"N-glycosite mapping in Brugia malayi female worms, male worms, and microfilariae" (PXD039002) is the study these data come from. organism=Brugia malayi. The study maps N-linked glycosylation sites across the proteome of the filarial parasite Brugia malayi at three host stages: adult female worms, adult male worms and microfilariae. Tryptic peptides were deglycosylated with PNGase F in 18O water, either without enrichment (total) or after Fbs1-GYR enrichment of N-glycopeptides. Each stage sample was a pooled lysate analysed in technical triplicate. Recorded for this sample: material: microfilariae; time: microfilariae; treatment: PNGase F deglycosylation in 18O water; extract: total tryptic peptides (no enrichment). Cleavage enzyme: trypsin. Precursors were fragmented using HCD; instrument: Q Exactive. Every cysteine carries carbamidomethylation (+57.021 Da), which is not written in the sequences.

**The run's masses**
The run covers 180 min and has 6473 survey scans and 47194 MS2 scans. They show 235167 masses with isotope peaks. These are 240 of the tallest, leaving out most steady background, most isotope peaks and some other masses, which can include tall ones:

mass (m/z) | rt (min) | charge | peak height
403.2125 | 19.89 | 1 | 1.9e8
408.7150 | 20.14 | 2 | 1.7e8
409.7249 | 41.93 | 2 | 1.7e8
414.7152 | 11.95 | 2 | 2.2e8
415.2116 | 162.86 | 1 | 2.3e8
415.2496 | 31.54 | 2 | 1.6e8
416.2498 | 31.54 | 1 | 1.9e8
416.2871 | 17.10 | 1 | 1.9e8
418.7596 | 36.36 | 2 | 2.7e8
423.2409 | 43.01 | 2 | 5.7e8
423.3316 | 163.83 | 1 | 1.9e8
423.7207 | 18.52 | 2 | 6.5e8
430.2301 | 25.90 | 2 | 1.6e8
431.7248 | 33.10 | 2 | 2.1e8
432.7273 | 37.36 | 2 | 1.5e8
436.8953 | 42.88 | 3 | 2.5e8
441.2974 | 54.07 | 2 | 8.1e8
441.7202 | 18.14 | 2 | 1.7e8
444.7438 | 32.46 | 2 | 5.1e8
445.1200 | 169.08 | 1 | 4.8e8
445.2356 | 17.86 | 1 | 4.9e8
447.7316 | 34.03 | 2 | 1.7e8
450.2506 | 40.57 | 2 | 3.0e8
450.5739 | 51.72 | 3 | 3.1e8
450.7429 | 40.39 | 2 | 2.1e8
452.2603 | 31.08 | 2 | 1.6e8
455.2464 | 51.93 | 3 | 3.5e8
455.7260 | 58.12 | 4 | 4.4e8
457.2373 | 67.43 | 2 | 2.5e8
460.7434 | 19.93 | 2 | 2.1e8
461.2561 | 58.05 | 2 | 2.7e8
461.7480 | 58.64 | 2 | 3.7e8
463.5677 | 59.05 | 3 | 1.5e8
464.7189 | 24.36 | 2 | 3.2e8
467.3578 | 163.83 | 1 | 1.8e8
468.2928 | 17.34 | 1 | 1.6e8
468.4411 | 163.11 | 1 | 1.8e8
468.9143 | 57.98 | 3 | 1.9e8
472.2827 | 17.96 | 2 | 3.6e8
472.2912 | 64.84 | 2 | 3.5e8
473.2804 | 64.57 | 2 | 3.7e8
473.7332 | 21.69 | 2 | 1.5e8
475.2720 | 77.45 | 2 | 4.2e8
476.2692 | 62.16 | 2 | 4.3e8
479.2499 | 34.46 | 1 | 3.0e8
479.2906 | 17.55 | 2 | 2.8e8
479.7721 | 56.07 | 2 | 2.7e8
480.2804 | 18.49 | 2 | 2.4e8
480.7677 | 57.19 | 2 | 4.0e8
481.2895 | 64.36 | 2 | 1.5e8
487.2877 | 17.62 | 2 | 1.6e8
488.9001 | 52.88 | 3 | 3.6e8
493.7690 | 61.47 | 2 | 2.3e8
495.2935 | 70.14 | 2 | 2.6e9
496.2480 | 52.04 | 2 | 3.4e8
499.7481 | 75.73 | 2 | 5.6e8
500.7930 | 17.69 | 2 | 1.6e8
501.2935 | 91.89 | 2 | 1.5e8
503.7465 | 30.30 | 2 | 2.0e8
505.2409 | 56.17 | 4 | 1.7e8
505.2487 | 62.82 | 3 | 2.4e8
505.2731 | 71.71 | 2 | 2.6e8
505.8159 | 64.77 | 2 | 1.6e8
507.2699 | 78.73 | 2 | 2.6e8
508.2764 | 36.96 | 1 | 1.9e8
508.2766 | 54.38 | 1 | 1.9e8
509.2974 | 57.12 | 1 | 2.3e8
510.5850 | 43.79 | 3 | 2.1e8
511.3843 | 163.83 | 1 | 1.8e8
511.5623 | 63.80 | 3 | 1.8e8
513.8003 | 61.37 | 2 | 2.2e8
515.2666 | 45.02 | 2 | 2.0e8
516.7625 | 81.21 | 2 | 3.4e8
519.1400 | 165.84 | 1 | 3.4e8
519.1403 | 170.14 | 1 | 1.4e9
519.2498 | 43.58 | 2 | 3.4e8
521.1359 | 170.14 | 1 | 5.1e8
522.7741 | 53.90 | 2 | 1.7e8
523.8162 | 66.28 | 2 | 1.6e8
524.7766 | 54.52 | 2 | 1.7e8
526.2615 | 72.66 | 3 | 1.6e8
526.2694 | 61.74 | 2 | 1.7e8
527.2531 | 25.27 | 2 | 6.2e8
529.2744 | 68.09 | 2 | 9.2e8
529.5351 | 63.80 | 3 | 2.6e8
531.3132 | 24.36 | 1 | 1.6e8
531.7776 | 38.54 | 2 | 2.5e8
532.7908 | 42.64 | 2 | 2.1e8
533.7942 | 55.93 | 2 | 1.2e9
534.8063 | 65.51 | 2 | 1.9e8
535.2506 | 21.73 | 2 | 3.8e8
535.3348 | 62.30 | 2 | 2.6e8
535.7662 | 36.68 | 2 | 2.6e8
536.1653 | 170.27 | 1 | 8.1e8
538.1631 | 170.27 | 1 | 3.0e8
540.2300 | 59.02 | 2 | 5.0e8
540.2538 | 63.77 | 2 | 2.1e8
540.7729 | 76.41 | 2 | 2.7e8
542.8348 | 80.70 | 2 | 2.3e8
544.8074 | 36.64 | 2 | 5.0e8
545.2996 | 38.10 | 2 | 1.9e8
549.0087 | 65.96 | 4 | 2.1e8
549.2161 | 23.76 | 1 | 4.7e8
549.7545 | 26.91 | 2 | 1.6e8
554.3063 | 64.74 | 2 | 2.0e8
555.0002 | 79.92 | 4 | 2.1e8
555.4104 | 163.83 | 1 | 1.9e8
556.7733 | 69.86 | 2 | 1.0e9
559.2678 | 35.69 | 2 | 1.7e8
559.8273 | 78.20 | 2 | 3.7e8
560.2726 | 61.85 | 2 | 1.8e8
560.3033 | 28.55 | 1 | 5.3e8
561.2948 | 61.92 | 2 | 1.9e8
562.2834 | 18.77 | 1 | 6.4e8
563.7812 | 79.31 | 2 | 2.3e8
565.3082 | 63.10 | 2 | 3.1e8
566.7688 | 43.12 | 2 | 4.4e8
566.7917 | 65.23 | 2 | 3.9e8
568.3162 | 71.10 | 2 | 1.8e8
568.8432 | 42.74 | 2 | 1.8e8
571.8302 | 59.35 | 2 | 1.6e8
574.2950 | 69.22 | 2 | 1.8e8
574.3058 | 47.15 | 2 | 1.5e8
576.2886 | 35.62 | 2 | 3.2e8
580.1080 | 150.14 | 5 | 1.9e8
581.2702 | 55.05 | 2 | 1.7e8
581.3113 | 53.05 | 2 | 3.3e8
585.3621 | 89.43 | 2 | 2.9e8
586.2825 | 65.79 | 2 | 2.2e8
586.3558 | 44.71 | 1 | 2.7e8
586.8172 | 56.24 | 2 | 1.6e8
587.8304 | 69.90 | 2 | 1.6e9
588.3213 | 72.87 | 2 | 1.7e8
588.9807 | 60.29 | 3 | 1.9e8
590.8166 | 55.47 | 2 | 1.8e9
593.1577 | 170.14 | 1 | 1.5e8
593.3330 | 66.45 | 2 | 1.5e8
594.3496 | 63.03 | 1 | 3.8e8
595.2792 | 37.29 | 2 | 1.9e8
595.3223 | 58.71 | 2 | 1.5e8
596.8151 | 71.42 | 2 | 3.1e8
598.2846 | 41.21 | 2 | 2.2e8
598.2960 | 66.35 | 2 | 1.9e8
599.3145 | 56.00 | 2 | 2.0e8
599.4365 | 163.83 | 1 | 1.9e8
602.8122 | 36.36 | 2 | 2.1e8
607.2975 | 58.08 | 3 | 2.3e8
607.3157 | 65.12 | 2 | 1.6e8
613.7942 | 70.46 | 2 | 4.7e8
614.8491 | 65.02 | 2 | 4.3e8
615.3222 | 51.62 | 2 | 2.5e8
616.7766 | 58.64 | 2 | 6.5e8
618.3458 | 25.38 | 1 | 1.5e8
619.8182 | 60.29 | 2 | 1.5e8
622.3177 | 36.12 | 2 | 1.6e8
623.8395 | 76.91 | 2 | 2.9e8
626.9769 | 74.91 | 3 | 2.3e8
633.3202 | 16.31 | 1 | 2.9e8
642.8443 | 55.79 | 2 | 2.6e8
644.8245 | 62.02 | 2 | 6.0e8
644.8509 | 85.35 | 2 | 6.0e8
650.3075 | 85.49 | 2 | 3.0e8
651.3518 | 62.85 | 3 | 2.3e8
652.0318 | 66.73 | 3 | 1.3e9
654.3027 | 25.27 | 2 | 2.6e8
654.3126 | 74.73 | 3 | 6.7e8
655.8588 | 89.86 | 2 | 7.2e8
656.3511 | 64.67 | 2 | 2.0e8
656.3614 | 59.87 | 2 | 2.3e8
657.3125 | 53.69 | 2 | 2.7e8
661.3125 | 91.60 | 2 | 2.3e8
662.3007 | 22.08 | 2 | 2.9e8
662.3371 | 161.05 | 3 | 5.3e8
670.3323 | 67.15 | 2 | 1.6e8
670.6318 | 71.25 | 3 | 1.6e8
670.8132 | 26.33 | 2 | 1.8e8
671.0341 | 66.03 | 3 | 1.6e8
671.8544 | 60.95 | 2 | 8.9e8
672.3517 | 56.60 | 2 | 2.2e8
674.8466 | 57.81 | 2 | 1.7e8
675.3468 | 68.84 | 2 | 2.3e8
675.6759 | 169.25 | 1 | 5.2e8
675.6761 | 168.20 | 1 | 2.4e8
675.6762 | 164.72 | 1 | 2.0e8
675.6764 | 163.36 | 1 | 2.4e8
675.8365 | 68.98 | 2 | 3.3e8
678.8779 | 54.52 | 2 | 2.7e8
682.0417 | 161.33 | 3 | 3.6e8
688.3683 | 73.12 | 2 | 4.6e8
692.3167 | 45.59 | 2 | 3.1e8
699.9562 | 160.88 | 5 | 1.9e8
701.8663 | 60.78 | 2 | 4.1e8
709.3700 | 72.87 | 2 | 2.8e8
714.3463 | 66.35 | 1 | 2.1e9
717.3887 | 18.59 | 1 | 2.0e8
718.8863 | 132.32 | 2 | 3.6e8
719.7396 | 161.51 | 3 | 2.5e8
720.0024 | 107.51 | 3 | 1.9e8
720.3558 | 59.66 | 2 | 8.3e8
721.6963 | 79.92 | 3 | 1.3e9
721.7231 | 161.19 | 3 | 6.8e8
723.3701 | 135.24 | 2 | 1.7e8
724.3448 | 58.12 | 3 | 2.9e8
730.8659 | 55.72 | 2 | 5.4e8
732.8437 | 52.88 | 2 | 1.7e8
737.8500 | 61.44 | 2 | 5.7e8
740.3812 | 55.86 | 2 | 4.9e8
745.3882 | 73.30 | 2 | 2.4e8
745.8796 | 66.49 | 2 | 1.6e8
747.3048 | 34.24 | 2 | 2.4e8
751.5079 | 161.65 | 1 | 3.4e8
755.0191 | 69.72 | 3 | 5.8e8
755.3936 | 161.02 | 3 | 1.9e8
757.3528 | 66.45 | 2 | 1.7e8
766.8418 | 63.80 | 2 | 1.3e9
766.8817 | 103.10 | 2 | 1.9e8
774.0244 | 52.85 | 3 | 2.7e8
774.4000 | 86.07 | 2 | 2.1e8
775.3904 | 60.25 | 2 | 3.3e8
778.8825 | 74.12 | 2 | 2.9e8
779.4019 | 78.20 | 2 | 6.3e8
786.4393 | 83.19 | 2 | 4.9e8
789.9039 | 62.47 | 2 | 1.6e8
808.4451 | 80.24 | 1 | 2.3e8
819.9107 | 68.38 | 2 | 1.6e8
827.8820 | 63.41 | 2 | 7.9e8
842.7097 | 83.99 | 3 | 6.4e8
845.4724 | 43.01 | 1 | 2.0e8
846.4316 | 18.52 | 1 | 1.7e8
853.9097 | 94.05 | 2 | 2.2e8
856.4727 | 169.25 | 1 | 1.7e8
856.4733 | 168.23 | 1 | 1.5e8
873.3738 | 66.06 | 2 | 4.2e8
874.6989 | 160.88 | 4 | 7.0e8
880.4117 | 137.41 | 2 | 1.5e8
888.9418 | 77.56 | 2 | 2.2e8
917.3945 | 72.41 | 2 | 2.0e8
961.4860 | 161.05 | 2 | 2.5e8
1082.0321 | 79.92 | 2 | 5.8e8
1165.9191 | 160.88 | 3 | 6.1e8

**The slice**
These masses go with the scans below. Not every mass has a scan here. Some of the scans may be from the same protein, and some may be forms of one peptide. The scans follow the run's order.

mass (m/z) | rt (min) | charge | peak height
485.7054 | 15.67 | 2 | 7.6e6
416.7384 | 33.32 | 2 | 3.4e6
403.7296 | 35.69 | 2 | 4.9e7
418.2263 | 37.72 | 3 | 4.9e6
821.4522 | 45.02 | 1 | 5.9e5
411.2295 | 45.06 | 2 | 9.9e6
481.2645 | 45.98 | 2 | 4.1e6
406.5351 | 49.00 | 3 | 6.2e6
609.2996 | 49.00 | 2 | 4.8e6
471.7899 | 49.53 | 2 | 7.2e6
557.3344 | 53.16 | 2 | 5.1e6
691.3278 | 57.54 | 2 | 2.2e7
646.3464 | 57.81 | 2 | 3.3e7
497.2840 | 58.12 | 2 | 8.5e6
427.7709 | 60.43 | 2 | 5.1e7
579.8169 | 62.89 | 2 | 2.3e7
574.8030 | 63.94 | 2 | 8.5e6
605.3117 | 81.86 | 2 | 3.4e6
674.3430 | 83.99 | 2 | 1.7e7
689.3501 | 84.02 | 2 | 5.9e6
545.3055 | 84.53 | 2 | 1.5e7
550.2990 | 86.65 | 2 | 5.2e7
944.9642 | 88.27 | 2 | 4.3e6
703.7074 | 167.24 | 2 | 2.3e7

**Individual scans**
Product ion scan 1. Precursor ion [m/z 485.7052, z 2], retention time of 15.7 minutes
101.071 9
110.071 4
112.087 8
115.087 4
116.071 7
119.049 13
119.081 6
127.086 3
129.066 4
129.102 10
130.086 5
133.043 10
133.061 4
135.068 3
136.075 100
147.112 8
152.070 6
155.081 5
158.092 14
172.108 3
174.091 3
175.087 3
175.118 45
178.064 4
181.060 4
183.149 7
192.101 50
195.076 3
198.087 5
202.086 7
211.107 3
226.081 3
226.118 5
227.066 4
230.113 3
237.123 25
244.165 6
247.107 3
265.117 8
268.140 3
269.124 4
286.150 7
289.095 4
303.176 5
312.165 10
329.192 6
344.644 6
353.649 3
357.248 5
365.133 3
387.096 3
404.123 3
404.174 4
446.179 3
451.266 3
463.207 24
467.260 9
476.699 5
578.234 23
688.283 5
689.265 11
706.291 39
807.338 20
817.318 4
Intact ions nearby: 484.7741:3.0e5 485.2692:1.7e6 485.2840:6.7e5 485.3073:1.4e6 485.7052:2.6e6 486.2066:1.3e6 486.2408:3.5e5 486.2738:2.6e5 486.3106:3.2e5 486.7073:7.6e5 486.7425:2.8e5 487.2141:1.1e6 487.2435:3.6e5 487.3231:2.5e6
Marked peaks: 101.071 is Imm-Q | 112.087 is Imm-R-NH3 | 133.043 is Imm-C(cam) | 136.075 is Imm-Y | 158.092 is y1-NH3 | 175.118 is y1 | 230.113 is int. TQ | 237.123 is a2 | 247.107 is b2-H2O | 265.117 is b2 | 286.150 is y2-NH3 | 289.095 is int. CQ | 303.176 is y2 | 344.644 is y5-H2O 2+ | 353.649 is y5 2+ | 404.123 is int. QDC | 404.174 is y6 2+ | 446.179 is y3-NH3 | 463.207 is y3 | 476.699 is precursor-H2O 2+ | 578.234 is y4 | 688.283 is y5-H2O | 689.265 is y5-NH3 | 706.291 is y5 | 807.338 is y6
Putative IDs:
1. YTQDCQR | very high
Protein: Guanine nucleotide-binding protein subunit gamma (Bm9259, A0A0J9XQA0)

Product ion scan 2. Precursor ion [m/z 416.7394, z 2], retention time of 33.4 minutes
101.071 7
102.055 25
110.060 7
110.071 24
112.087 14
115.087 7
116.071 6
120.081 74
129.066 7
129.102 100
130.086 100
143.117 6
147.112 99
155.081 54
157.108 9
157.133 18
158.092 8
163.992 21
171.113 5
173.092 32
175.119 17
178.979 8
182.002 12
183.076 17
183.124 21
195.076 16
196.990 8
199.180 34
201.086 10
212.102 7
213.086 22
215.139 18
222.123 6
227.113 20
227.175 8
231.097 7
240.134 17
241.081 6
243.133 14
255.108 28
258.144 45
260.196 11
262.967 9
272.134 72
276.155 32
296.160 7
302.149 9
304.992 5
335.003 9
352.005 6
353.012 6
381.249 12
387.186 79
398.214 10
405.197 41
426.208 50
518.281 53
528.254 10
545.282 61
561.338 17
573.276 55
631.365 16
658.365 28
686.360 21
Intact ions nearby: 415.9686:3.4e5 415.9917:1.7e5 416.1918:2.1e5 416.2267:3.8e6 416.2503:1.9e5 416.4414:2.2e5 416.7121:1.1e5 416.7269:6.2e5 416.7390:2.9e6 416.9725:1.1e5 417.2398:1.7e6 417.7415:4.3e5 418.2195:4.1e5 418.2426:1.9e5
Marked peaks: 112.087 is Imm-R-NH3 | 120.081 is Imm-F | 129.102 is y1-H2O | 130.086 is y1-NH3 | 147.112 is y1 | 255.108 is b2-NH3 | 260.196 is y2 | 272.134 is b2 | 302.149 is int. PGF | 398.214 is a4 | 426.208 is b4 | 545.282 is a5 | 561.338 is y5 | 573.276 is b5 | 658.365 is a6 | 686.360 is b6
Putative IDs:
1. RDPGFLK | high
Protein: Prohibitin (bma-phb-2, A0A0K0IZY5)

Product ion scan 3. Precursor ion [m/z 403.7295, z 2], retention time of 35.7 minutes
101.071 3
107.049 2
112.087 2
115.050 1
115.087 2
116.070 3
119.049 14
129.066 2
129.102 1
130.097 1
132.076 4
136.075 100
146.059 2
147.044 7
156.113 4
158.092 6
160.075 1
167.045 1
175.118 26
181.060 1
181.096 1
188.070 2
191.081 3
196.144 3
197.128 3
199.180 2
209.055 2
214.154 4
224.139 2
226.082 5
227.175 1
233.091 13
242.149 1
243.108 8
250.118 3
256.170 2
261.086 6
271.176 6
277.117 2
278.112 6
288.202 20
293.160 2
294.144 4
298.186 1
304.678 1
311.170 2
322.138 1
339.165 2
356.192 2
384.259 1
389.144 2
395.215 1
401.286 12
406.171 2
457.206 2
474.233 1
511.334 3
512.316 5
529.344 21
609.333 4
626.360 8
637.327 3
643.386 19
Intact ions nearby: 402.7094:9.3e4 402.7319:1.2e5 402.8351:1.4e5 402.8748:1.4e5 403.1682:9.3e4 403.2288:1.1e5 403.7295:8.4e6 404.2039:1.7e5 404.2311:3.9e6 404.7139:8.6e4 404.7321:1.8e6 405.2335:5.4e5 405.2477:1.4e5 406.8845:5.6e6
Marked peaks: 101.071 is int. GA-CO | 112.087 is Imm-R-NH3 | 115.050 is b2 | 129.066 is int. GA | 136.075 is Imm-Y | 158.092 is y1-NH3 | 175.118 is y1 | 199.180 is int. II-CO | 227.175 is int. II | 242.149 is int. GAI | 250.118 is a3 | 271.176 is y2-NH3 | 278.112 is b3 | 288.202 is y2 | 384.259 is y3-NH3 | 395.215 is precursor-NH3 2+ | 401.286 is y3 | 406.171 is b5 | 512.316 is y5-NH3 | 529.344 is y5
Putative IDs:
1. GGYGAIIR | high
Protein: Actin-related protein 2/3 complex subunit 5 (Bm5034, A0A0K0JH90)

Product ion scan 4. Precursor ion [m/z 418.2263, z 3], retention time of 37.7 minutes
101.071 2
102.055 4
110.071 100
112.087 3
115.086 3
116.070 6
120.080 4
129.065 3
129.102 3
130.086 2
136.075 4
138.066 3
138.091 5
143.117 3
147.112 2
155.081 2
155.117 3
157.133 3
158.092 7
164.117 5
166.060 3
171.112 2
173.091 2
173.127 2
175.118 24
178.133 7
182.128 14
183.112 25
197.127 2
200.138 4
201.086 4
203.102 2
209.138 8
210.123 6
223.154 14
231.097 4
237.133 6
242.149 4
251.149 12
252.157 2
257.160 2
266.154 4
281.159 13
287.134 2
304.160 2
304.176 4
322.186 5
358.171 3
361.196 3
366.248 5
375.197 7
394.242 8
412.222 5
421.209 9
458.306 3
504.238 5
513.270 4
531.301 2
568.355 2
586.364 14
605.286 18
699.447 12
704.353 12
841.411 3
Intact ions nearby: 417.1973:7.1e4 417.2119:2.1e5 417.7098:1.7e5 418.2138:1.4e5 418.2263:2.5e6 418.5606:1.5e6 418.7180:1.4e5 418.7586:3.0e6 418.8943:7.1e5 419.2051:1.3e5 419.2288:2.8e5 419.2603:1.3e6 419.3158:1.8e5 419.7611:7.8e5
Marked peaks: 101.071 is a1 | 102.055 is Imm-E | 110.071 is Imm-H | 112.087 is Imm-R-NH3 | 143.117 is int. VA-CO | 158.092 is y1-NH3 | 171.112 is int. VA | 173.091 is int. EA-CO | 175.118 is y1 | 200.138 is a2 | 201.086 is int. EA | 203.102 is int. TE-CO | 209.138 is int. HV-CO | 210.123 is b2-H2O | 223.154 is int. IH-CO | 231.097 is int. TE | 237.133 is int. HV | 251.149 is int. IH | 266.154 is b5-H2O 2+ | 281.159 is b3-H2O | 287.134 is y2-NH3 | 304.160 is y2 | 322.186 is int. AIH | 358.171 is y3-NH3 | 375.197 is y3 | 394.242 is b4-H2O | 412.222 is precursor-H2O 3+ | 421.209 is y7 2+ | 504.238 is y4 | 513.270 is y9 2+ | 531.301 is b5-H2O | 605.286 is y5 | 704.353 is y6 | 841.411 is y7
Putative IDs:
1. QVAIHVTEAER | very high
Protein: UV excision repair protein RAD23 (bma-rad-23, A0A0K0JSB7)

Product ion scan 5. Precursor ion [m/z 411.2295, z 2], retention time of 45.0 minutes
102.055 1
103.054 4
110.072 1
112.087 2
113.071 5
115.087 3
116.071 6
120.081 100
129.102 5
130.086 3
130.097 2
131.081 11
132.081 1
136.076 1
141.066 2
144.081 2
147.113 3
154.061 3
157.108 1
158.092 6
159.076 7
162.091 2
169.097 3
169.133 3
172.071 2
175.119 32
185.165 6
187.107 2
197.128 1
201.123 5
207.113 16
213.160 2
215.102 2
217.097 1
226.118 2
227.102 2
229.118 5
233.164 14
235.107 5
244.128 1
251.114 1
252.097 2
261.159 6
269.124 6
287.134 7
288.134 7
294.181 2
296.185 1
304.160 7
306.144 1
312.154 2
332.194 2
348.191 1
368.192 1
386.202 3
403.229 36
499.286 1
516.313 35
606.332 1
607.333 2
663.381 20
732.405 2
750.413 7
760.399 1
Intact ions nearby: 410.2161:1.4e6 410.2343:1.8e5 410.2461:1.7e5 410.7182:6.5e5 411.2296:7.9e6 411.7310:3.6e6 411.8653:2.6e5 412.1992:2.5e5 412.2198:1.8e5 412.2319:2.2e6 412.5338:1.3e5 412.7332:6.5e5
Marked peaks: 102.055 is Imm-E | 112.087 is Imm-R-NH3 | 120.081 is Imm-F | 131.081 is a2 | 141.066 is b2-H2O | 157.108 is y1-H2O | 158.092 is y1-NH3 | 159.076 is b2 | 175.119 is y1 | 185.165 is int. LV-CO | 201.123 is int. VE-CO | 207.113 is int. SF-CO | 213.160 is int. LV | 217.097 is int. SF-H2O | 229.118 is int. VE | 233.164 is int. FL-CO | 235.107 is int. SF | 261.159 is int. FL | 287.134 is y2-NH3 | 288.134 is b3-H2O | 304.160 is y2 | 306.144 is b3 | 332.194 is y5 2+ | 348.191 is int. SFL | 386.202 is y3-NH3 | 403.229 is y3 | 499.286 is y4-NH3 | 516.313 is y4 | 663.381 is y5 | 732.405 is y6-H2O | 750.413 is y6
Putative IDs:
1. ASFLVER | very high
Protein: Prohibitin (bma-phb-2, A0A0K0IZY5)

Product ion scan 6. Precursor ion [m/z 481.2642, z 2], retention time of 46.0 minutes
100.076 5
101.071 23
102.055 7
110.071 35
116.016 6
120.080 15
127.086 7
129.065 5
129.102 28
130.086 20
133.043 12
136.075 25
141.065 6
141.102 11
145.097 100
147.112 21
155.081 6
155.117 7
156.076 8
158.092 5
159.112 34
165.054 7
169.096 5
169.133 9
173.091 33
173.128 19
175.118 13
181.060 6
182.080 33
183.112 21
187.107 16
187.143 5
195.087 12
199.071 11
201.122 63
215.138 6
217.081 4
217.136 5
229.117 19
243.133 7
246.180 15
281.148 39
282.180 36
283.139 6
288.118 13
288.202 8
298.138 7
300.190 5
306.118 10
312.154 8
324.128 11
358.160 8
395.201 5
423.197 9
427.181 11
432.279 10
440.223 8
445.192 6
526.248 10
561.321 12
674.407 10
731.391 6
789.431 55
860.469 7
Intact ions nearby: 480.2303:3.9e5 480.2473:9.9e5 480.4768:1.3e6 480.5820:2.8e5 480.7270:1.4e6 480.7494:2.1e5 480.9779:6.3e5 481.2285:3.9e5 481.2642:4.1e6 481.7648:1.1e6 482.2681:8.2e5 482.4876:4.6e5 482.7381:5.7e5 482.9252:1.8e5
Marked peaks: 102.055 is Imm-E | 129.102 is y1-H2O | 130.086 is y1-NH3 | 145.097 is a2 | 147.112 is y1 | 155.081 is b2-H2O | 173.091 is b2 | 246.180 is y2 | 288.118 is b3 | 358.160 is int. DIE | 432.279 is y4 | 445.192 is int. DIES | 561.321 is y5 | 674.407 is y6 | 789.431 is y7 | 860.469 is y8
Putative IDs:
1. TADIESVVK | very high
Protein: Actin-related protein 2/3 complex subunit 5 (Bm5034, A0A0K0JH90)

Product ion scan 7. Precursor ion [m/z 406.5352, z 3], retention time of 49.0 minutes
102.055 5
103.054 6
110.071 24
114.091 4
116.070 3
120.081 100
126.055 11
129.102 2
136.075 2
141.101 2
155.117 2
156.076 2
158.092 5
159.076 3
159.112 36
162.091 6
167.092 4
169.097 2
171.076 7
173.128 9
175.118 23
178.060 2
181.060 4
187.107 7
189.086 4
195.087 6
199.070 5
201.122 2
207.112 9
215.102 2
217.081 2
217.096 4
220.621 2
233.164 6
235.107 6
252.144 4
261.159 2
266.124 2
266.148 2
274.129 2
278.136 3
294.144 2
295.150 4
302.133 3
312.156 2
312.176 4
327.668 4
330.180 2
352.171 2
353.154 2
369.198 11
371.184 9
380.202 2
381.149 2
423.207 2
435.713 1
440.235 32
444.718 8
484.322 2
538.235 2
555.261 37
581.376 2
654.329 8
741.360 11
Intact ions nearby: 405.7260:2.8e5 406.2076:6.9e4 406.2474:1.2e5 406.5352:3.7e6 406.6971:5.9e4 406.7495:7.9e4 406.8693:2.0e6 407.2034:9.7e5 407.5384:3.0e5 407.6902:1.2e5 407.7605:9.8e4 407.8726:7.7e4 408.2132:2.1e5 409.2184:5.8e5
Marked peaks: 102.055 is a1 | 110.071 is Imm-H | 120.081 is Imm-F | 158.092 is y1-NH3 | 159.112 is int. SV-CO | 167.092 is int. GH-CO | 169.097 is int. SV-H2O | 173.128 is int. SL-CO | 175.118 is y1 | 187.107 is int. SV | 189.086 is a2 | 195.087 is int. GH | 199.070 is b2-H2O | 201.122 is int. SL | 207.112 is int. FS-CO | 215.102 is int. VD | 217.081 is b2 | 217.096 is int. FS-H2O | 220.621 is y4 2+ | 233.164 is int. LF-CO | 235.107 is int. FS | 261.159 is int. LF | 266.124 is int. AGH | 278.136 is y5 2+ | 295.150 is y2-NH3 | 302.133 is int. SVD | 312.156 is b3-H2O | 312.176 is y2 | 327.668 is y6 2+ | 352.171 is y3-NH3 | 369.198 is y3 | 371.184 is y7 2+ | 381.149 is int. DAGH | 423.207 is y4-NH3 | 435.713 is y8-H2O 2+ | 440.235 is y4 | 444.718 is y8 2+ | 538.235 is y5-NH3 | 555.261 is y5 | 654.329 is y6 | 741.360 is y7
Putative IDs:
1. ESLFSVDAGHR | very high
Protein: Prohibitin (bma-phb-2, A0A0K0IZY5)

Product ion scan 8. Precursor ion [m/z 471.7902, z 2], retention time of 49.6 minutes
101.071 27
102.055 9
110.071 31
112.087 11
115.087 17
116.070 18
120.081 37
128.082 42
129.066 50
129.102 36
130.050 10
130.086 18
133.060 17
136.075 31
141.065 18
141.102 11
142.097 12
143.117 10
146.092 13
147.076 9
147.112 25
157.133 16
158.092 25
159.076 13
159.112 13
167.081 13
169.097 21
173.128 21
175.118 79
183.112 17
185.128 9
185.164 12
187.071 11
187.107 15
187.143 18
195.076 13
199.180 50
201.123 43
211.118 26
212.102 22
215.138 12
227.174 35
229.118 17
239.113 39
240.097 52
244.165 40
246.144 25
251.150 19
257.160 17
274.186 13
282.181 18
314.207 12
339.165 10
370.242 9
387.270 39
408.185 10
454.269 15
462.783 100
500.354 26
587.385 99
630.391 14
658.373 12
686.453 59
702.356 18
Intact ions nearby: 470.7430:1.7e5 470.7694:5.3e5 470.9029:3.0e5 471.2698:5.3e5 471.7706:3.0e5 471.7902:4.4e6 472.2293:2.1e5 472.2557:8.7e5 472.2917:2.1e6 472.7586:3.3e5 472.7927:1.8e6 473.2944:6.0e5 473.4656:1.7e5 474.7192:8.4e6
Marked peaks: 101.071 is a1 | 112.087 is Imm-R-NH3 | 158.092 is y1-NH3 | 175.118 is y1 | 239.113 is b2-H2O | 240.097 is b2-NH3 | 257.160 is y2-NH3 | 274.186 is y2 | 314.207 is int. SLL | 339.165 is b3-NH3 | 370.242 is y3-NH3 | 387.270 is y3 | 462.783 is precursor-H2O 2+ | 500.354 is y4 | 587.385 is y5 | 686.453 is y6
Putative IDs:
1. QQVSLLVR | very high
Protein: Prohibitin (bma-phb-2, A0A0K0IZY5)

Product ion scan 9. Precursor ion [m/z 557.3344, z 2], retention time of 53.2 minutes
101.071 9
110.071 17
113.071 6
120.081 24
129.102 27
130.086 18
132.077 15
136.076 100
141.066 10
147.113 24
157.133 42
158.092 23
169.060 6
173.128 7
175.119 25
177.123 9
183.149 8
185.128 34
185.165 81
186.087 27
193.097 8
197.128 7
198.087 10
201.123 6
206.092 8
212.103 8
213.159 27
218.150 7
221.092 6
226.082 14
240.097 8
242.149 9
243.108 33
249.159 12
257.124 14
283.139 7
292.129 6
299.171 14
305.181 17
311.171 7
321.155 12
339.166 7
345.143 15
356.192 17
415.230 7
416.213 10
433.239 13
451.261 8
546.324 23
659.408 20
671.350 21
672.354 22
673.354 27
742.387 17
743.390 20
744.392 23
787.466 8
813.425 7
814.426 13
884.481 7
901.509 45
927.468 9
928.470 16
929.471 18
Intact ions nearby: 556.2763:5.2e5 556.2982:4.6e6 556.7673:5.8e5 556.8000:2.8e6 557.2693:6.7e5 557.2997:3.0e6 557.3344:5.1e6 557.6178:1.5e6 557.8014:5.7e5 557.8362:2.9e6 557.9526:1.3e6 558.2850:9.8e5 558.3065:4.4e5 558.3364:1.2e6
Marked peaks: 101.071 is Imm-Q | 129.102 is y1-H2O | 130.086 is y1-NH3 | 147.113 is y1 | 185.165 is a2 | 201.123 is y2-NH3 | 213.159 is b2 | 218.150 is y2 | 305.181 is y3 | 356.192 is int. NQL | 415.230 is y4-H2O | 416.213 is y4-NH3 | 433.239 is y4 | 451.261 is y8 2+ | 546.324 is y5 | 659.408 is y6 | 787.466 is y7 | 884.481 is y8-NH3 | 901.509 is y8
Putative IDs:
1. LVNQLLQSAK | very high
Protein: Actin-related protein 2/3 complex subunit 5 (Bm5034, A0A0K0JH90)
Probable second peptide in the scan: LANAAGYLYR [z=2] - 175.119 is y1 | 185.128 is b2 | 299.171 is b3 | 671.350 is y5 | 742.387 is y6 | 813.425 is y7 | 927.468 is y8

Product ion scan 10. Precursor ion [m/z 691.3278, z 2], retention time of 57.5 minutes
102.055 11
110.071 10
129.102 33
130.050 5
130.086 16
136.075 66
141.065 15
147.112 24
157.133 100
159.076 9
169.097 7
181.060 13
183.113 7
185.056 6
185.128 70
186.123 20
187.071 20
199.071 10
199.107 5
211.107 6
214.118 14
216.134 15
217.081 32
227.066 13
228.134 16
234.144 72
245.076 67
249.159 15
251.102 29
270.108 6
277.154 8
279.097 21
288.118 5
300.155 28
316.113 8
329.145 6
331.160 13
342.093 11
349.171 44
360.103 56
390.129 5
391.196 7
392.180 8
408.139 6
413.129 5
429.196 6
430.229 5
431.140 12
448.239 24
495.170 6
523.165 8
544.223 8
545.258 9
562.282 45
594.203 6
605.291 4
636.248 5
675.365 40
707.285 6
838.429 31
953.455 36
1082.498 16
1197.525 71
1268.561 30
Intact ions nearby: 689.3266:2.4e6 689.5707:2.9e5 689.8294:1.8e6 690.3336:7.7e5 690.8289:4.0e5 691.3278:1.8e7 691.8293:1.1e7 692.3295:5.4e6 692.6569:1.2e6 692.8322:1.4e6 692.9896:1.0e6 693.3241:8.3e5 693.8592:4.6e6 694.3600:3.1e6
Marked peaks: 102.055 is Imm-E | 129.102 is y1-H2O | 130.086 is y1-NH3 | 136.075 is Imm-Y | 147.112 is y1 | 157.133 is a2 | 159.076 is int. AD-CO | 185.128 is b2 | 186.123 is int. NV-CO | 187.071 is int. AD | 214.118 is int. NV | 216.134 is y2-H2O | 217.081 is int. DE-CO | 227.066 is int. DE-H2O | 228.134 is int. LN | 234.144 is y2 | 245.076 is int. DE | 249.159 is int. YL-CO | 251.102 is int. DY-CO | 277.154 is int. YL | 279.097 is int. DY | 300.155 is b3 | 316.113 is int. ADE | 329.145 is int. NVD | 331.160 is y3-H2O | 342.093 is int. DED-H2O | 349.171 is y3 | 360.103 is int. DED | 390.129 is int. EDY-H2O | 391.196 is int. YLN | 392.180 is int. DYL | 408.139 is int. EDY | 429.196 is b4 | 430.229 is y4-H2O | 431.140 is int. ADED | 448.239 is y4 | 523.165 is int. DEDY | 544.223 is b5 | 545.258 is y5-NH3 | 562.282 is y5 | 675.365 is y6 | 707.285 is b6 | 838.429 is y7 | 953.455 is y8 | 1082.498 is y9 | 1197.525 is y10 | 1268.561 is y11
Putative IDs:
1. IADEDYLNVDSK | very high
Protein: Prohibitin (bma-phb-2, A0A0K0IZY5)

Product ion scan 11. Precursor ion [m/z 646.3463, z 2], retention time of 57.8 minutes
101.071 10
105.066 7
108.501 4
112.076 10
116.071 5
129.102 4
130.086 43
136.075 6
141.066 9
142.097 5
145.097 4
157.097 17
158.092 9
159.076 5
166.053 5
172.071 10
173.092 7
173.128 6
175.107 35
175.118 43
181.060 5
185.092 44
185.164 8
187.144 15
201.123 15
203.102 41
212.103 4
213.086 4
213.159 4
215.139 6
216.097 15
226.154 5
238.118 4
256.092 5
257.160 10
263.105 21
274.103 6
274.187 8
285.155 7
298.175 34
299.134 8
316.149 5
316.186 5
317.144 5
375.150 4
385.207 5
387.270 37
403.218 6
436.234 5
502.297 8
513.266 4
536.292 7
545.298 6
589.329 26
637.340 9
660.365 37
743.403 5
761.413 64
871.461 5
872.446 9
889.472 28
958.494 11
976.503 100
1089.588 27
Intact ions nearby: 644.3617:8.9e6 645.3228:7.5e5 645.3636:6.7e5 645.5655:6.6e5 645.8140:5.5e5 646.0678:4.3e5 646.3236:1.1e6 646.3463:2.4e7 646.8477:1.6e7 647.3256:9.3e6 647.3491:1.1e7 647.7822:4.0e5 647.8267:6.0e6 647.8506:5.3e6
Marked peaks: 101.071 is Imm-Q | 141.066 is int. AS-H2O | 145.097 is int. TA-CO | 158.092 is y1-NH3 | 159.076 is int. AS | 173.092 is int. TA | 173.128 is int. IS-CO | 175.107 is a2 | 175.118 is y1 | 185.092 is b2-H2O | 185.164 is int. LV-CO | 187.144 is int. TI-CO | 201.123 is int. IS | 203.102 is b2 | 213.159 is int. LV | 215.139 is int. TI | 216.097 is int. SQ | 256.092 is int. ASD-H2O | 257.160 is y2-NH3 | 274.103 is int. ASD | 274.187 is y2 | 298.175 is b3-H2O | 299.134 is int. SQT-H2O | 316.149 is int. SDL | 316.186 is b3 | 317.144 is int. SQT | 375.150 is int. TASD | 385.207 is b4-H2O | 387.270 is y3 | 403.218 is b4 | 436.234 is y8-H2O 2+ | 502.297 is y4 | 513.266 is b5-H2O | 536.292 is y10-H2O 2+ | 545.298 is y10 2+ | 589.329 is y5 | 637.340 is precursor-H2O 2+ | 660.365 is y6 | 743.403 is y7-H2O | 761.413 is y7 | 871.461 is y8-H2O | 872.446 is y8-NH3 | 889.472 is y8 | 958.494 is y9-H2O | 976.503 is y9 | 1089.588 is y10
Putative IDs:
1. TTISQTASDLVR | very high
Protein: Guanine nucleotide-binding protein subunit gamma (Bm9259, A0A0J9XQA0)

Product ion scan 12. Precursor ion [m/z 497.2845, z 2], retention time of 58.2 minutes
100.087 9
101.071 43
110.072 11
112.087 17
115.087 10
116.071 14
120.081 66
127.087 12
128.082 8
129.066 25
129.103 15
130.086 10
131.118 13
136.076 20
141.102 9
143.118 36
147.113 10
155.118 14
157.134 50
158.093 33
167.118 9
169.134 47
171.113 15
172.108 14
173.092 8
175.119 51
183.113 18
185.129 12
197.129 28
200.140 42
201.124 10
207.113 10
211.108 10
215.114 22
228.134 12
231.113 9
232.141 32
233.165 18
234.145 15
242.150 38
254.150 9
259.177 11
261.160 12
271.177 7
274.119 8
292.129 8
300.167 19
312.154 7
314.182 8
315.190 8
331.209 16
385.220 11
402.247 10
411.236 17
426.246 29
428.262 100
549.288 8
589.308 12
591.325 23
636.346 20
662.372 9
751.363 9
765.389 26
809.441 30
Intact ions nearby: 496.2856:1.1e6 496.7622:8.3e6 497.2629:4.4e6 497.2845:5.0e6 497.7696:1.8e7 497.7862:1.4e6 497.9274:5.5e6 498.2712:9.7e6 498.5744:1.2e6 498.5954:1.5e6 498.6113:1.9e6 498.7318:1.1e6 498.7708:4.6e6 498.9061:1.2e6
Marked peaks: 120.081 is Imm-F | 129.103 is y1-H2O | 130.086 is y1-NH3 | 147.113 is y1 | 157.134 is a2 | 167.118 is b2-H2O | 185.129 is b2 | 234.145 is y2 | 549.288 is y5 | 662.372 is y6 | 809.441 is y7
Putative IDs:
1. AIFLESVSK | very high
Protein: Probable arginine--tRNA ligase, cytoplasmic (Bma-rars-1, A0A1P6BYH0)

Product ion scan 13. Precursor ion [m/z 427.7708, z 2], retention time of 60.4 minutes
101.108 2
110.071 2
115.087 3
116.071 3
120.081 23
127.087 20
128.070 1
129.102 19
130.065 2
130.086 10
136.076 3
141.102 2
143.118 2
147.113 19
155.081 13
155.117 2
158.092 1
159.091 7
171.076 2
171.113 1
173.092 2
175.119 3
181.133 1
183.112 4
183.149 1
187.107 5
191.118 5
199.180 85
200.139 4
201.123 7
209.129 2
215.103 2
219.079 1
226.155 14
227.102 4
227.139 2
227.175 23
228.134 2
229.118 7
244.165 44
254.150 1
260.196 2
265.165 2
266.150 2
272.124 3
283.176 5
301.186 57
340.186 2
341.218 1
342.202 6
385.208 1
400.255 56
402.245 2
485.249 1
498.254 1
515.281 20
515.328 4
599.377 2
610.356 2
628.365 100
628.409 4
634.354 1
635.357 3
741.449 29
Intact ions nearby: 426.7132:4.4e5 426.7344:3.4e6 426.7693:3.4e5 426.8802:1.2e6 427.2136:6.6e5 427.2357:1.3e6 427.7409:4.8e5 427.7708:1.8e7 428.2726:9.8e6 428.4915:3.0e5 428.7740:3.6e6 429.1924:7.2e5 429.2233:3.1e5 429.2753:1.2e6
Marked peaks: 101.108 is Imm-K | 127.087 is int. GP-CO | 129.102 is y1-H2O | 130.086 is y1-NH3 | 147.113 is y1 | 155.081 is int. GP | 187.107 is int. DV-CO | 199.180 is a2 | 201.123 is int. LD-CO | 215.103 is int. DV | 226.155 is y2-H2O | 227.139 is y2-NH3 | 227.175 is b2 | 229.118 is int. LD | 244.165 is y2 | 254.150 is int. VGP | 272.124 is int. DVG | 283.176 is y3-H2O | 301.186 is y3 | 342.202 is int. LLD | 385.208 is int. LDVG | 400.255 is y4 | 498.254 is y5-NH3 | 515.281 is y5 | 610.356 is y6-H2O | 628.365 is y6 | 741.449 is y7
Putative IDs:
1. LLLDVGPK | very high
Protein: Prohibitin (bma-phb-2, A0A0K0IZY5)

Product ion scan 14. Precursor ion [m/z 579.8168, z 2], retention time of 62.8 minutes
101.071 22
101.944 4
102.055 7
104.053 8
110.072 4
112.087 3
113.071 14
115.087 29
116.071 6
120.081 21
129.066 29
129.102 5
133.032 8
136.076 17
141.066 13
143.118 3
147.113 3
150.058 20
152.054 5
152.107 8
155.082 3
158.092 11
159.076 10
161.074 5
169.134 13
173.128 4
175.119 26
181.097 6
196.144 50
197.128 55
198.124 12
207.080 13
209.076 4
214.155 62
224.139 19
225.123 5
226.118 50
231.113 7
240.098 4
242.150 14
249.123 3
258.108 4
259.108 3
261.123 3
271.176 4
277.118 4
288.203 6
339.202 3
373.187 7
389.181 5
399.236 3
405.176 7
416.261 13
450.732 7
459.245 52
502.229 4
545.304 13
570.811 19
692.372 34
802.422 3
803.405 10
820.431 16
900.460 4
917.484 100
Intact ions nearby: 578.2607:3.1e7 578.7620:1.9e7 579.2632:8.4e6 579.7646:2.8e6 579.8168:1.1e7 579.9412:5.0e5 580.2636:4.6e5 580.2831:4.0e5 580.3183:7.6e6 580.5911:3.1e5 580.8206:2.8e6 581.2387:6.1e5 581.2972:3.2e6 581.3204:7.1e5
Marked peaks: 101.071 is a1 | 102.055 is Imm-E | 112.087 is Imm-R-NH3 | 120.081 is Imm-F | 158.092 is y1-NH3 | 175.119 is y1 | 198.124 is int. PQ-CO | 214.155 is a2 | 224.139 is b2-H2O | 225.123 is b2-NH3 | 226.118 is int. PQ | 240.098 is int. EQ-H2O | 242.150 is b2 | 249.123 is int. FE-CO | 258.108 is int. EQ | 259.108 is int. FE-H2O | 271.176 is y2-NH3 | 277.118 is int. FE | 288.203 is y2 | 339.202 is b3 | 373.187 is int. PQF | 399.236 is y3-NH3 | 405.176 is int. QFE | 416.261 is y3 | 450.732 is y7-NH3 2+ | 459.245 is y7 2+ | 502.229 is int. PQFE | 545.304 is y4 | 570.811 is precursor-H2O 2+ | 692.372 is y5 | 802.422 is y6-H2O | 803.405 is y6-NH3 | 820.431 is y6 | 900.460 is y7-NH3 | 917.484 is y7
Putative IDs:
1. QLPQFEQLR | very high
Protein: UV excision repair protein RAD23 (bma-rad-23, A0A0K0JSB7)

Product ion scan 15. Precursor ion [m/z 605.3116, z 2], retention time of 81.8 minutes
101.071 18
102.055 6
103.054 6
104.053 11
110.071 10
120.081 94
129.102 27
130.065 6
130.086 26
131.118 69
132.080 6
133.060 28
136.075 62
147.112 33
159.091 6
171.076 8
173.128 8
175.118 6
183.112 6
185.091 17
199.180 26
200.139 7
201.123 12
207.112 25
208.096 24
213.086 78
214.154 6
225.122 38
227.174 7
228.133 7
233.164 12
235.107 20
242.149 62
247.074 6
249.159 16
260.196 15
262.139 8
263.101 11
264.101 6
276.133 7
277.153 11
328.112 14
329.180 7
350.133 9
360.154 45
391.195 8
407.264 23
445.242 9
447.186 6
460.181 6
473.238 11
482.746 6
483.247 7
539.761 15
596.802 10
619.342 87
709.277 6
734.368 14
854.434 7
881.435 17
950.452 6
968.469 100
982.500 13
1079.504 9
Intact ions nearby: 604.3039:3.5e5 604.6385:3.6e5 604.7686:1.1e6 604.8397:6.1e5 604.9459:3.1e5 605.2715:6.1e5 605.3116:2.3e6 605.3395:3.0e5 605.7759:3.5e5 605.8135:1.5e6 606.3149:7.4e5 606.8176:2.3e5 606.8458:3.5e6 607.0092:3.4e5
Marked peaks: 101.071 is Imm-Q | 120.081 is Imm-F | 129.102 is y1-H2O | 130.086 is y1-NH3 | 147.112 is y1 | 185.091 is int. DP-CO | 207.112 is int. SF-CO | 213.086 is int. DP | 214.154 is a2 | 225.122 is b2-NH3 | 235.107 is int. SF | 242.149 is b2 | 260.196 is y2 | 263.101 is int. FD | 328.112 is int. DPD | 329.180 is b3 | 350.133 is int. SFD | 360.154 is int. FDP | 407.264 is y3 | 447.186 is int. SFDP | 473.238 is int. PDFL | 539.761 is y9-H2O 2+ | 619.342 is y5 | 734.368 is y6 | 881.435 is y7 | 950.452 is y8-H2O | 968.469 is y8 | 1079.504 is y9-NH3
Putative IDs:
1. LQSFDPDFLK | very high
Protein: Probable arginine--tRNA ligase, cytoplasmic (Bma-rars-1, A0A1P6BYH0)

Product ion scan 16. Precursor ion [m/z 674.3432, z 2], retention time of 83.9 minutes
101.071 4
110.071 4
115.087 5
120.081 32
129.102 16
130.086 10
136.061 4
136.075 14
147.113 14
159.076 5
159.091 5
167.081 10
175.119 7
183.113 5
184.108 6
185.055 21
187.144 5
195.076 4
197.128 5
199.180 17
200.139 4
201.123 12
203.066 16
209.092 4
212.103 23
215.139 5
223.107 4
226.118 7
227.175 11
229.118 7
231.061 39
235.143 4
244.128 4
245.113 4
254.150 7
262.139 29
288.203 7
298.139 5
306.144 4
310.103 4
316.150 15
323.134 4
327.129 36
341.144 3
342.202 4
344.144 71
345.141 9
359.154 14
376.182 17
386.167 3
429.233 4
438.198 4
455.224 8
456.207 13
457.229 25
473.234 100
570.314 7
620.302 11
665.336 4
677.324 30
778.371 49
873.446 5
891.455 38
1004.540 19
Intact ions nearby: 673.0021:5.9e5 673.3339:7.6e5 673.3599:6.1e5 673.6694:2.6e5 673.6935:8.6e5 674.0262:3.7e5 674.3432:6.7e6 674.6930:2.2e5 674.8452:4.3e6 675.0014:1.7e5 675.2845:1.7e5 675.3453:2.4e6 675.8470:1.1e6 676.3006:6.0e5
Marked peaks: 120.081 is Imm-F | 129.102 is y1-H2O | 130.086 is y1-NH3 | 147.113 is y1 | 159.076 is int. TG | 184.108 is int. PN-CO | 187.144 is int. LT-CO | 197.128 is int. LT-H2O | 199.180 is int. IL-CO | 201.123 is int. DI-CO | 203.066 is a2 | 212.103 is int. PN | 215.139 is int. LT | 227.175 is int. IL | 229.118 is int. DI | 231.061 is b2 | 244.128 is y2-H2O | 245.113 is y2-NH3 | 262.139 is y2 | 306.144 is int. TGF | 316.150 is a3 | 327.129 is int. PND | 342.202 is int. DIL | 344.144 is b3 | 359.154 is y3-NH3 | 376.182 is y3 | 429.233 is a4 | 455.224 is y4-H2O | 456.207 is y4-NH3 | 457.229 is b4 | 473.234 is y4 | 570.314 is b5 | 620.302 is y5 | 665.336 is precursor-H2O 2+ | 677.324 is y6 | 778.371 is y7 | 873.446 is y8-H2O | 891.455 is y8 | 1004.540 is y9
Putative IDs:
1. DDILLTGFPNDK | very high
Protein: Guanine nucleotide-binding protein subunit gamma (Bm9259, A0A0J9XQA0)

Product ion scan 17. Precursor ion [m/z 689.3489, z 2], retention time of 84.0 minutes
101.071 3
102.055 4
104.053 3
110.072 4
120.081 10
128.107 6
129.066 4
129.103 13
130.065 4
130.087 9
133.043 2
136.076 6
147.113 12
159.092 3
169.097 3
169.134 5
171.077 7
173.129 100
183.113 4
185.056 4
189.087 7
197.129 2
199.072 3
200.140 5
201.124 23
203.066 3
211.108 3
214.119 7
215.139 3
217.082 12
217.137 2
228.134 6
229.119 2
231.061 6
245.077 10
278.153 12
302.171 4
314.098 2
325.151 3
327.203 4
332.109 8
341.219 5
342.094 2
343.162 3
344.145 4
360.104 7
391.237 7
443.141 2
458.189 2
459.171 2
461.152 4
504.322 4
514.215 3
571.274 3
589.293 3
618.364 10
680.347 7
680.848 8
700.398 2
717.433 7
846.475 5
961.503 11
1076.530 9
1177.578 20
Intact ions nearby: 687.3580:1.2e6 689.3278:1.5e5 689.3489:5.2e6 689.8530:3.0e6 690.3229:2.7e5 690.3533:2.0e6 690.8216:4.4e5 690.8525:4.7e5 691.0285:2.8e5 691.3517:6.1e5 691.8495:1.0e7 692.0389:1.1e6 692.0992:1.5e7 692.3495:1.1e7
Marked peaks: 102.055 is Imm-E | 104.053 is Imm-M | 129.103 is y1-H2O | 130.087 is y1-NH3 | 147.113 is y1 | 173.129 is a2 | 183.113 is b2-H2O | 189.087 is int. TD-CO | 197.129 is int. LT-H2O | 199.072 is int. TD-H2O | 200.140 is int. NL-CO | 201.124 is b2 | 203.066 is int. DD-CO | 211.108 is int. EV-H2O | 214.119 is int. VN | 215.139 is int. LT | 217.082 is int. TD | 228.134 is int. NL | 229.119 is int. EV | 231.061 is int. DD | 245.077 is int. DE | 278.153 is y2 | 302.171 is b3 | 314.098 is int. TDD-H2O | 325.151 is int. EVN-H2O | 327.203 is int. VNL | 332.109 is int. TDD | 341.219 is int. NLL | 342.094 is int. DDE-H2O | 343.162 is int. EVN | 344.145 is int. DEV | 360.104 is int. DDE | 391.237 is y3 | 458.189 is int. DEVN | 459.171 is int. DDEV | 461.152 is int. TDDE | 504.322 is y4 | 514.215 is b5-H2O | 589.293 is y10 2+ | 618.364 is y5 | 680.347 is precursor-H2O 2+ | 680.848 is precursor-H2O 2+ isotope | 717.433 is y6 | 846.475 is y7 | 961.503 is y8 | 1076.530 is y9 | 1177.578 is y10
Putative IDs:
1. SLTDDEVNLLMK | very high
Protein: Actin-related protein 2/3 complex subunit 5 (Bm5034, A0A0K0JH90)

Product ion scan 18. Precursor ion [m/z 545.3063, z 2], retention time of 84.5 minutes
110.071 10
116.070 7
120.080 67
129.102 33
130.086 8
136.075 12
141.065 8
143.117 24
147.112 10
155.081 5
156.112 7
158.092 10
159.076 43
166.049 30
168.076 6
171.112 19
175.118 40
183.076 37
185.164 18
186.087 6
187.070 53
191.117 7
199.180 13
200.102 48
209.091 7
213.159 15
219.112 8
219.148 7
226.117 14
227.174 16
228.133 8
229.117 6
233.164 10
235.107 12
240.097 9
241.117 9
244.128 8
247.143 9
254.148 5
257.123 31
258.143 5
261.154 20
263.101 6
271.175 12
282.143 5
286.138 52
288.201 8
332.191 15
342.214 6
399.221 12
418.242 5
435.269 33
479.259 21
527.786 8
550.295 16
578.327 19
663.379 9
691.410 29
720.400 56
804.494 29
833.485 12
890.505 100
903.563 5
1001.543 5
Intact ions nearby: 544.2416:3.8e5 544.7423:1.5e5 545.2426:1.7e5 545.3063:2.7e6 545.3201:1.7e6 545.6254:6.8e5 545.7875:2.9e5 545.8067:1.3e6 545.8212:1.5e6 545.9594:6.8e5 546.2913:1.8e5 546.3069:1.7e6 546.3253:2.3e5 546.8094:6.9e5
Marked peaks: 120.080 is Imm-F | 143.117 is int. GL-CO | 158.092 is y1-NH3 | 171.112 is int. GL | 175.118 is y1 | 183.076 is b2-NH3 | 186.087 is int. QG | 200.102 is b2 | 228.133 is int. GLG | 229.117 is int. LD | 235.107 is int. DF-CO | 240.097 is b3-NH3 | 257.123 is b3 | 263.101 is int. DF | 271.175 is y2-NH3 | 288.201 is y2 | 332.191 is y5 2+ | 418.242 is y3-NH3 | 435.269 is y3 | 550.295 is y4 | 663.379 is y5 | 720.400 is y6 | 833.485 is y7 | 890.505 is y8 | 1001.543 is y9-NH3
Putative IDs:
1. AQGLGLDFLR | very high
Protein: UV excision repair protein RAD23 (bma-rad-23, A0A0K0JSB7)
Probable second peptide in the scan: DAVLLVFANK [z=2] - 147.112 is y1 | 187.070 is b2 | 261.154 is y2 | 286.138 is b3 | 399.221 is b4 | 479.259 is y4 | 578.327 is y5 | 691.410 is y6 | 804.494 is y7 | 903.563 is y8

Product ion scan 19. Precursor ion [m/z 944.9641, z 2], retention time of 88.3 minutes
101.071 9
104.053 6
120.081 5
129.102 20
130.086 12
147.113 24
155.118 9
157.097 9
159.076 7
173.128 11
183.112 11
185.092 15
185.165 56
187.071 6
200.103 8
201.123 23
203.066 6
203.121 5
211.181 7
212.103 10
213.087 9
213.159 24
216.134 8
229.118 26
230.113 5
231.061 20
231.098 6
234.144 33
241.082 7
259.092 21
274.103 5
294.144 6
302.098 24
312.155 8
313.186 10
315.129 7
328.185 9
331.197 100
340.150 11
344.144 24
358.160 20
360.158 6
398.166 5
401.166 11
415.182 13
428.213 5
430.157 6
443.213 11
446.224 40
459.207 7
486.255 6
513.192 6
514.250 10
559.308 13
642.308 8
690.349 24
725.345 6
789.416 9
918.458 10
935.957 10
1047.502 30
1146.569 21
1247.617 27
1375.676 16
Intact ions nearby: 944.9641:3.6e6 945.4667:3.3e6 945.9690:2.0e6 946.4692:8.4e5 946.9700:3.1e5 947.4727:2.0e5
Marked peaks: 101.071 is Imm-Q | 104.053 is Imm-M | 129.102 is y1-H2O | 130.086 is y1-NH3 | 147.113 is y1 | 157.097 is int. PS-CO | 159.076 is int. DA-CO | 173.128 is int. TV-CO | 183.112 is int. TV-H2O | 185.092 is int. PS | 185.165 is a2 | 187.071 is int. DA | 200.103 is int. AQ | 201.123 is int. TV | 203.066 is int. DD-CO | 212.103 is int. QT-H2O | 213.087 is int. DP | 213.159 is b2 | 216.134 is y2-H2O | 229.118 is int. LD | 230.113 is int. QT | 231.061 is int. DD | 231.098 is int. EE-CO | 234.144 is y2 | 241.082 is int. EE-H2O | 259.092 is int. EE | 302.098 is int. DDA | 313.186 is y3-H2O | 315.129 is int. DAQ | 328.185 is b3 | 331.197 is y3 | 340.150 is int. VEE-H2O | 344.144 is int. LDD | 358.160 is int. VEE | 360.158 is int. EVM | 415.182 is int. LDDA | 428.213 is y4-H2O | 430.157 is int. DDAQ | 443.213 is b4 | 446.224 is y4 | 459.207 is int. TVEE | 486.255 is a5 | 514.250 is b5 | 559.308 is y5 | 642.308 is b6 | 690.349 is y6 | 725.345 is b7-H2O | 789.416 is y7 | 918.458 is y8 | 935.957 is precursor-H2O 2+ | 1047.502 is y9 | 1146.569 is y10 | 1247.617 is y11 | 1375.676 is y12
Putative IDs:
1. VLDDAQTVEEVMIDPSK | very high
Protein: UV excision repair protein RAD23 (bma-rad-23, A0A0K0JSB7)

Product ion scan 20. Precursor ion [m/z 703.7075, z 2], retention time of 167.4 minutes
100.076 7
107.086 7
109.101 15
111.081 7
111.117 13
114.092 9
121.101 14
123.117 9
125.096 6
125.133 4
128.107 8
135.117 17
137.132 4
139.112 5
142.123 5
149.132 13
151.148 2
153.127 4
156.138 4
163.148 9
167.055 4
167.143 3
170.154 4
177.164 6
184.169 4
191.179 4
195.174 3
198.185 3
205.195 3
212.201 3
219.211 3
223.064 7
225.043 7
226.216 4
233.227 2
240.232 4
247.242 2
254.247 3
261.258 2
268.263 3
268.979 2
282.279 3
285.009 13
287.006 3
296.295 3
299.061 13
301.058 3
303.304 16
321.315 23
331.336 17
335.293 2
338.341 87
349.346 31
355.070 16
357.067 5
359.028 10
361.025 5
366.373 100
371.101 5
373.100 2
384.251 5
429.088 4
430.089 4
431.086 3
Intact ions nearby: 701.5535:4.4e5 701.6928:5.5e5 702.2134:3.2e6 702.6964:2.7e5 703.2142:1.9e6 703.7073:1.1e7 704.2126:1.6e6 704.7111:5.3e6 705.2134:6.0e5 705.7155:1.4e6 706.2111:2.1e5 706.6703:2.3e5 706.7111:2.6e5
Marked peaks: no assignments
Putative IDs: no confident match

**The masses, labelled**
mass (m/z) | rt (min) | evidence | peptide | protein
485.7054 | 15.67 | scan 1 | YTQDCQR | Guanine nucleotide-binding protein subunit gamma (A0A0J9XQA0)
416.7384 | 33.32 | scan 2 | RDPGFLK | bma-phb-2
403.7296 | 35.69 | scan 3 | GGYGAIIR | Actin-related protein 2/3 complex subunit 5 (A0A0K0JH90)
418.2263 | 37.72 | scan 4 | QVAIHVTEAER | bma-rad-23
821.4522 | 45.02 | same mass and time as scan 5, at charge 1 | ASFLVER | bma-phb-2
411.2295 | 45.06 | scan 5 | ASFLVER | bma-phb-2
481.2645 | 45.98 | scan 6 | TADIESVVK | Actin-related protein 2/3 complex subunit 5 (A0A0K0JH90)
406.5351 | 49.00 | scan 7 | ESLFSVDAGHR | bma-phb-2
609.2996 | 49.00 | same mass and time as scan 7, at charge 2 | ESLFSVDAGHR | bma-phb-2
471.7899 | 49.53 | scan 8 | QQVSLLVR | bma-phb-2
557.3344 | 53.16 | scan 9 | LVNQLLQSAK | Actin-related protein 2/3 complex subunit 5 (A0A0K0JH90)
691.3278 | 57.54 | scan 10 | IADEDYLNVDSK | bma-phb-2
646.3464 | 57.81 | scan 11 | TTISQTASDLVR | Guanine nucleotide-binding protein subunit gamma (A0A0J9XQA0)
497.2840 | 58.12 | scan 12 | AIFLESVSK | Bma-rars-1
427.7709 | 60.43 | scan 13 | LLLDVGPK | bma-phb-2
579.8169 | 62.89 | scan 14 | QLPQFEQLR | bma-rad-23
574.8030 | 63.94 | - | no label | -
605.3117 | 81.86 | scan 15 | LQSFDPDFLK | Bma-rars-1
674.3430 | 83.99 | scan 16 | DDILLTGFPNDK | Guanine nucleotide-binding protein subunit gamma (A0A0J9XQA0)
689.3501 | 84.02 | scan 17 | SLTDDEVNLLMK | Actin-related protein 2/3 complex subunit 5 (A0A0K0JH90)
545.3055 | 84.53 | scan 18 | AQGLGLDFLR | bma-rad-23
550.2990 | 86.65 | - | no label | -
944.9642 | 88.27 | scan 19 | VLDDAQTVEEVMIDPSK | bma-rad-23
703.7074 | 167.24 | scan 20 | no label | -

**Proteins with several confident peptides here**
- Scans 1, 11 and 16: 3 peptides of Guanine nucleotide-binding protein subunit gamma (Bm9259, A0A0J9XQA0). These scans cover residues 28-58 of its 73 residues.
- Scans 2, 5, 7, 8, 10 and 13: 6 peptides of Prohibitin (bma-phb-2, A0A0K0IZY5). These scans cover residues 7-14, 31-41, 150-157, 202-208, 236-242 and 275-286 of its 291 residues.
- Scans 3, 6, 9 and 17: 4 peptides of Actin-related protein 2/3 complex subunit 5 (Bm5034, A0A0K0JH90). These scans cover residues 40-49, 87-107 and 136-143 of its 151 residues.
- Scans 4, 14, 18 and 19: 4 peptides of UV excision repair protein RAD23 (bma-rad-23, A0A0K0JSB7). These scans cover residues 52-68, 186-204 and 264-274 of its 332 residues.
- Scans 12 and 15: 2 peptides of Probable arginine--tRNA ligase, cytoplasmic (Bma-rars-1, A0A1P6BYH0). These scans cover residues 145-153 and 359-368 of its 722 residues.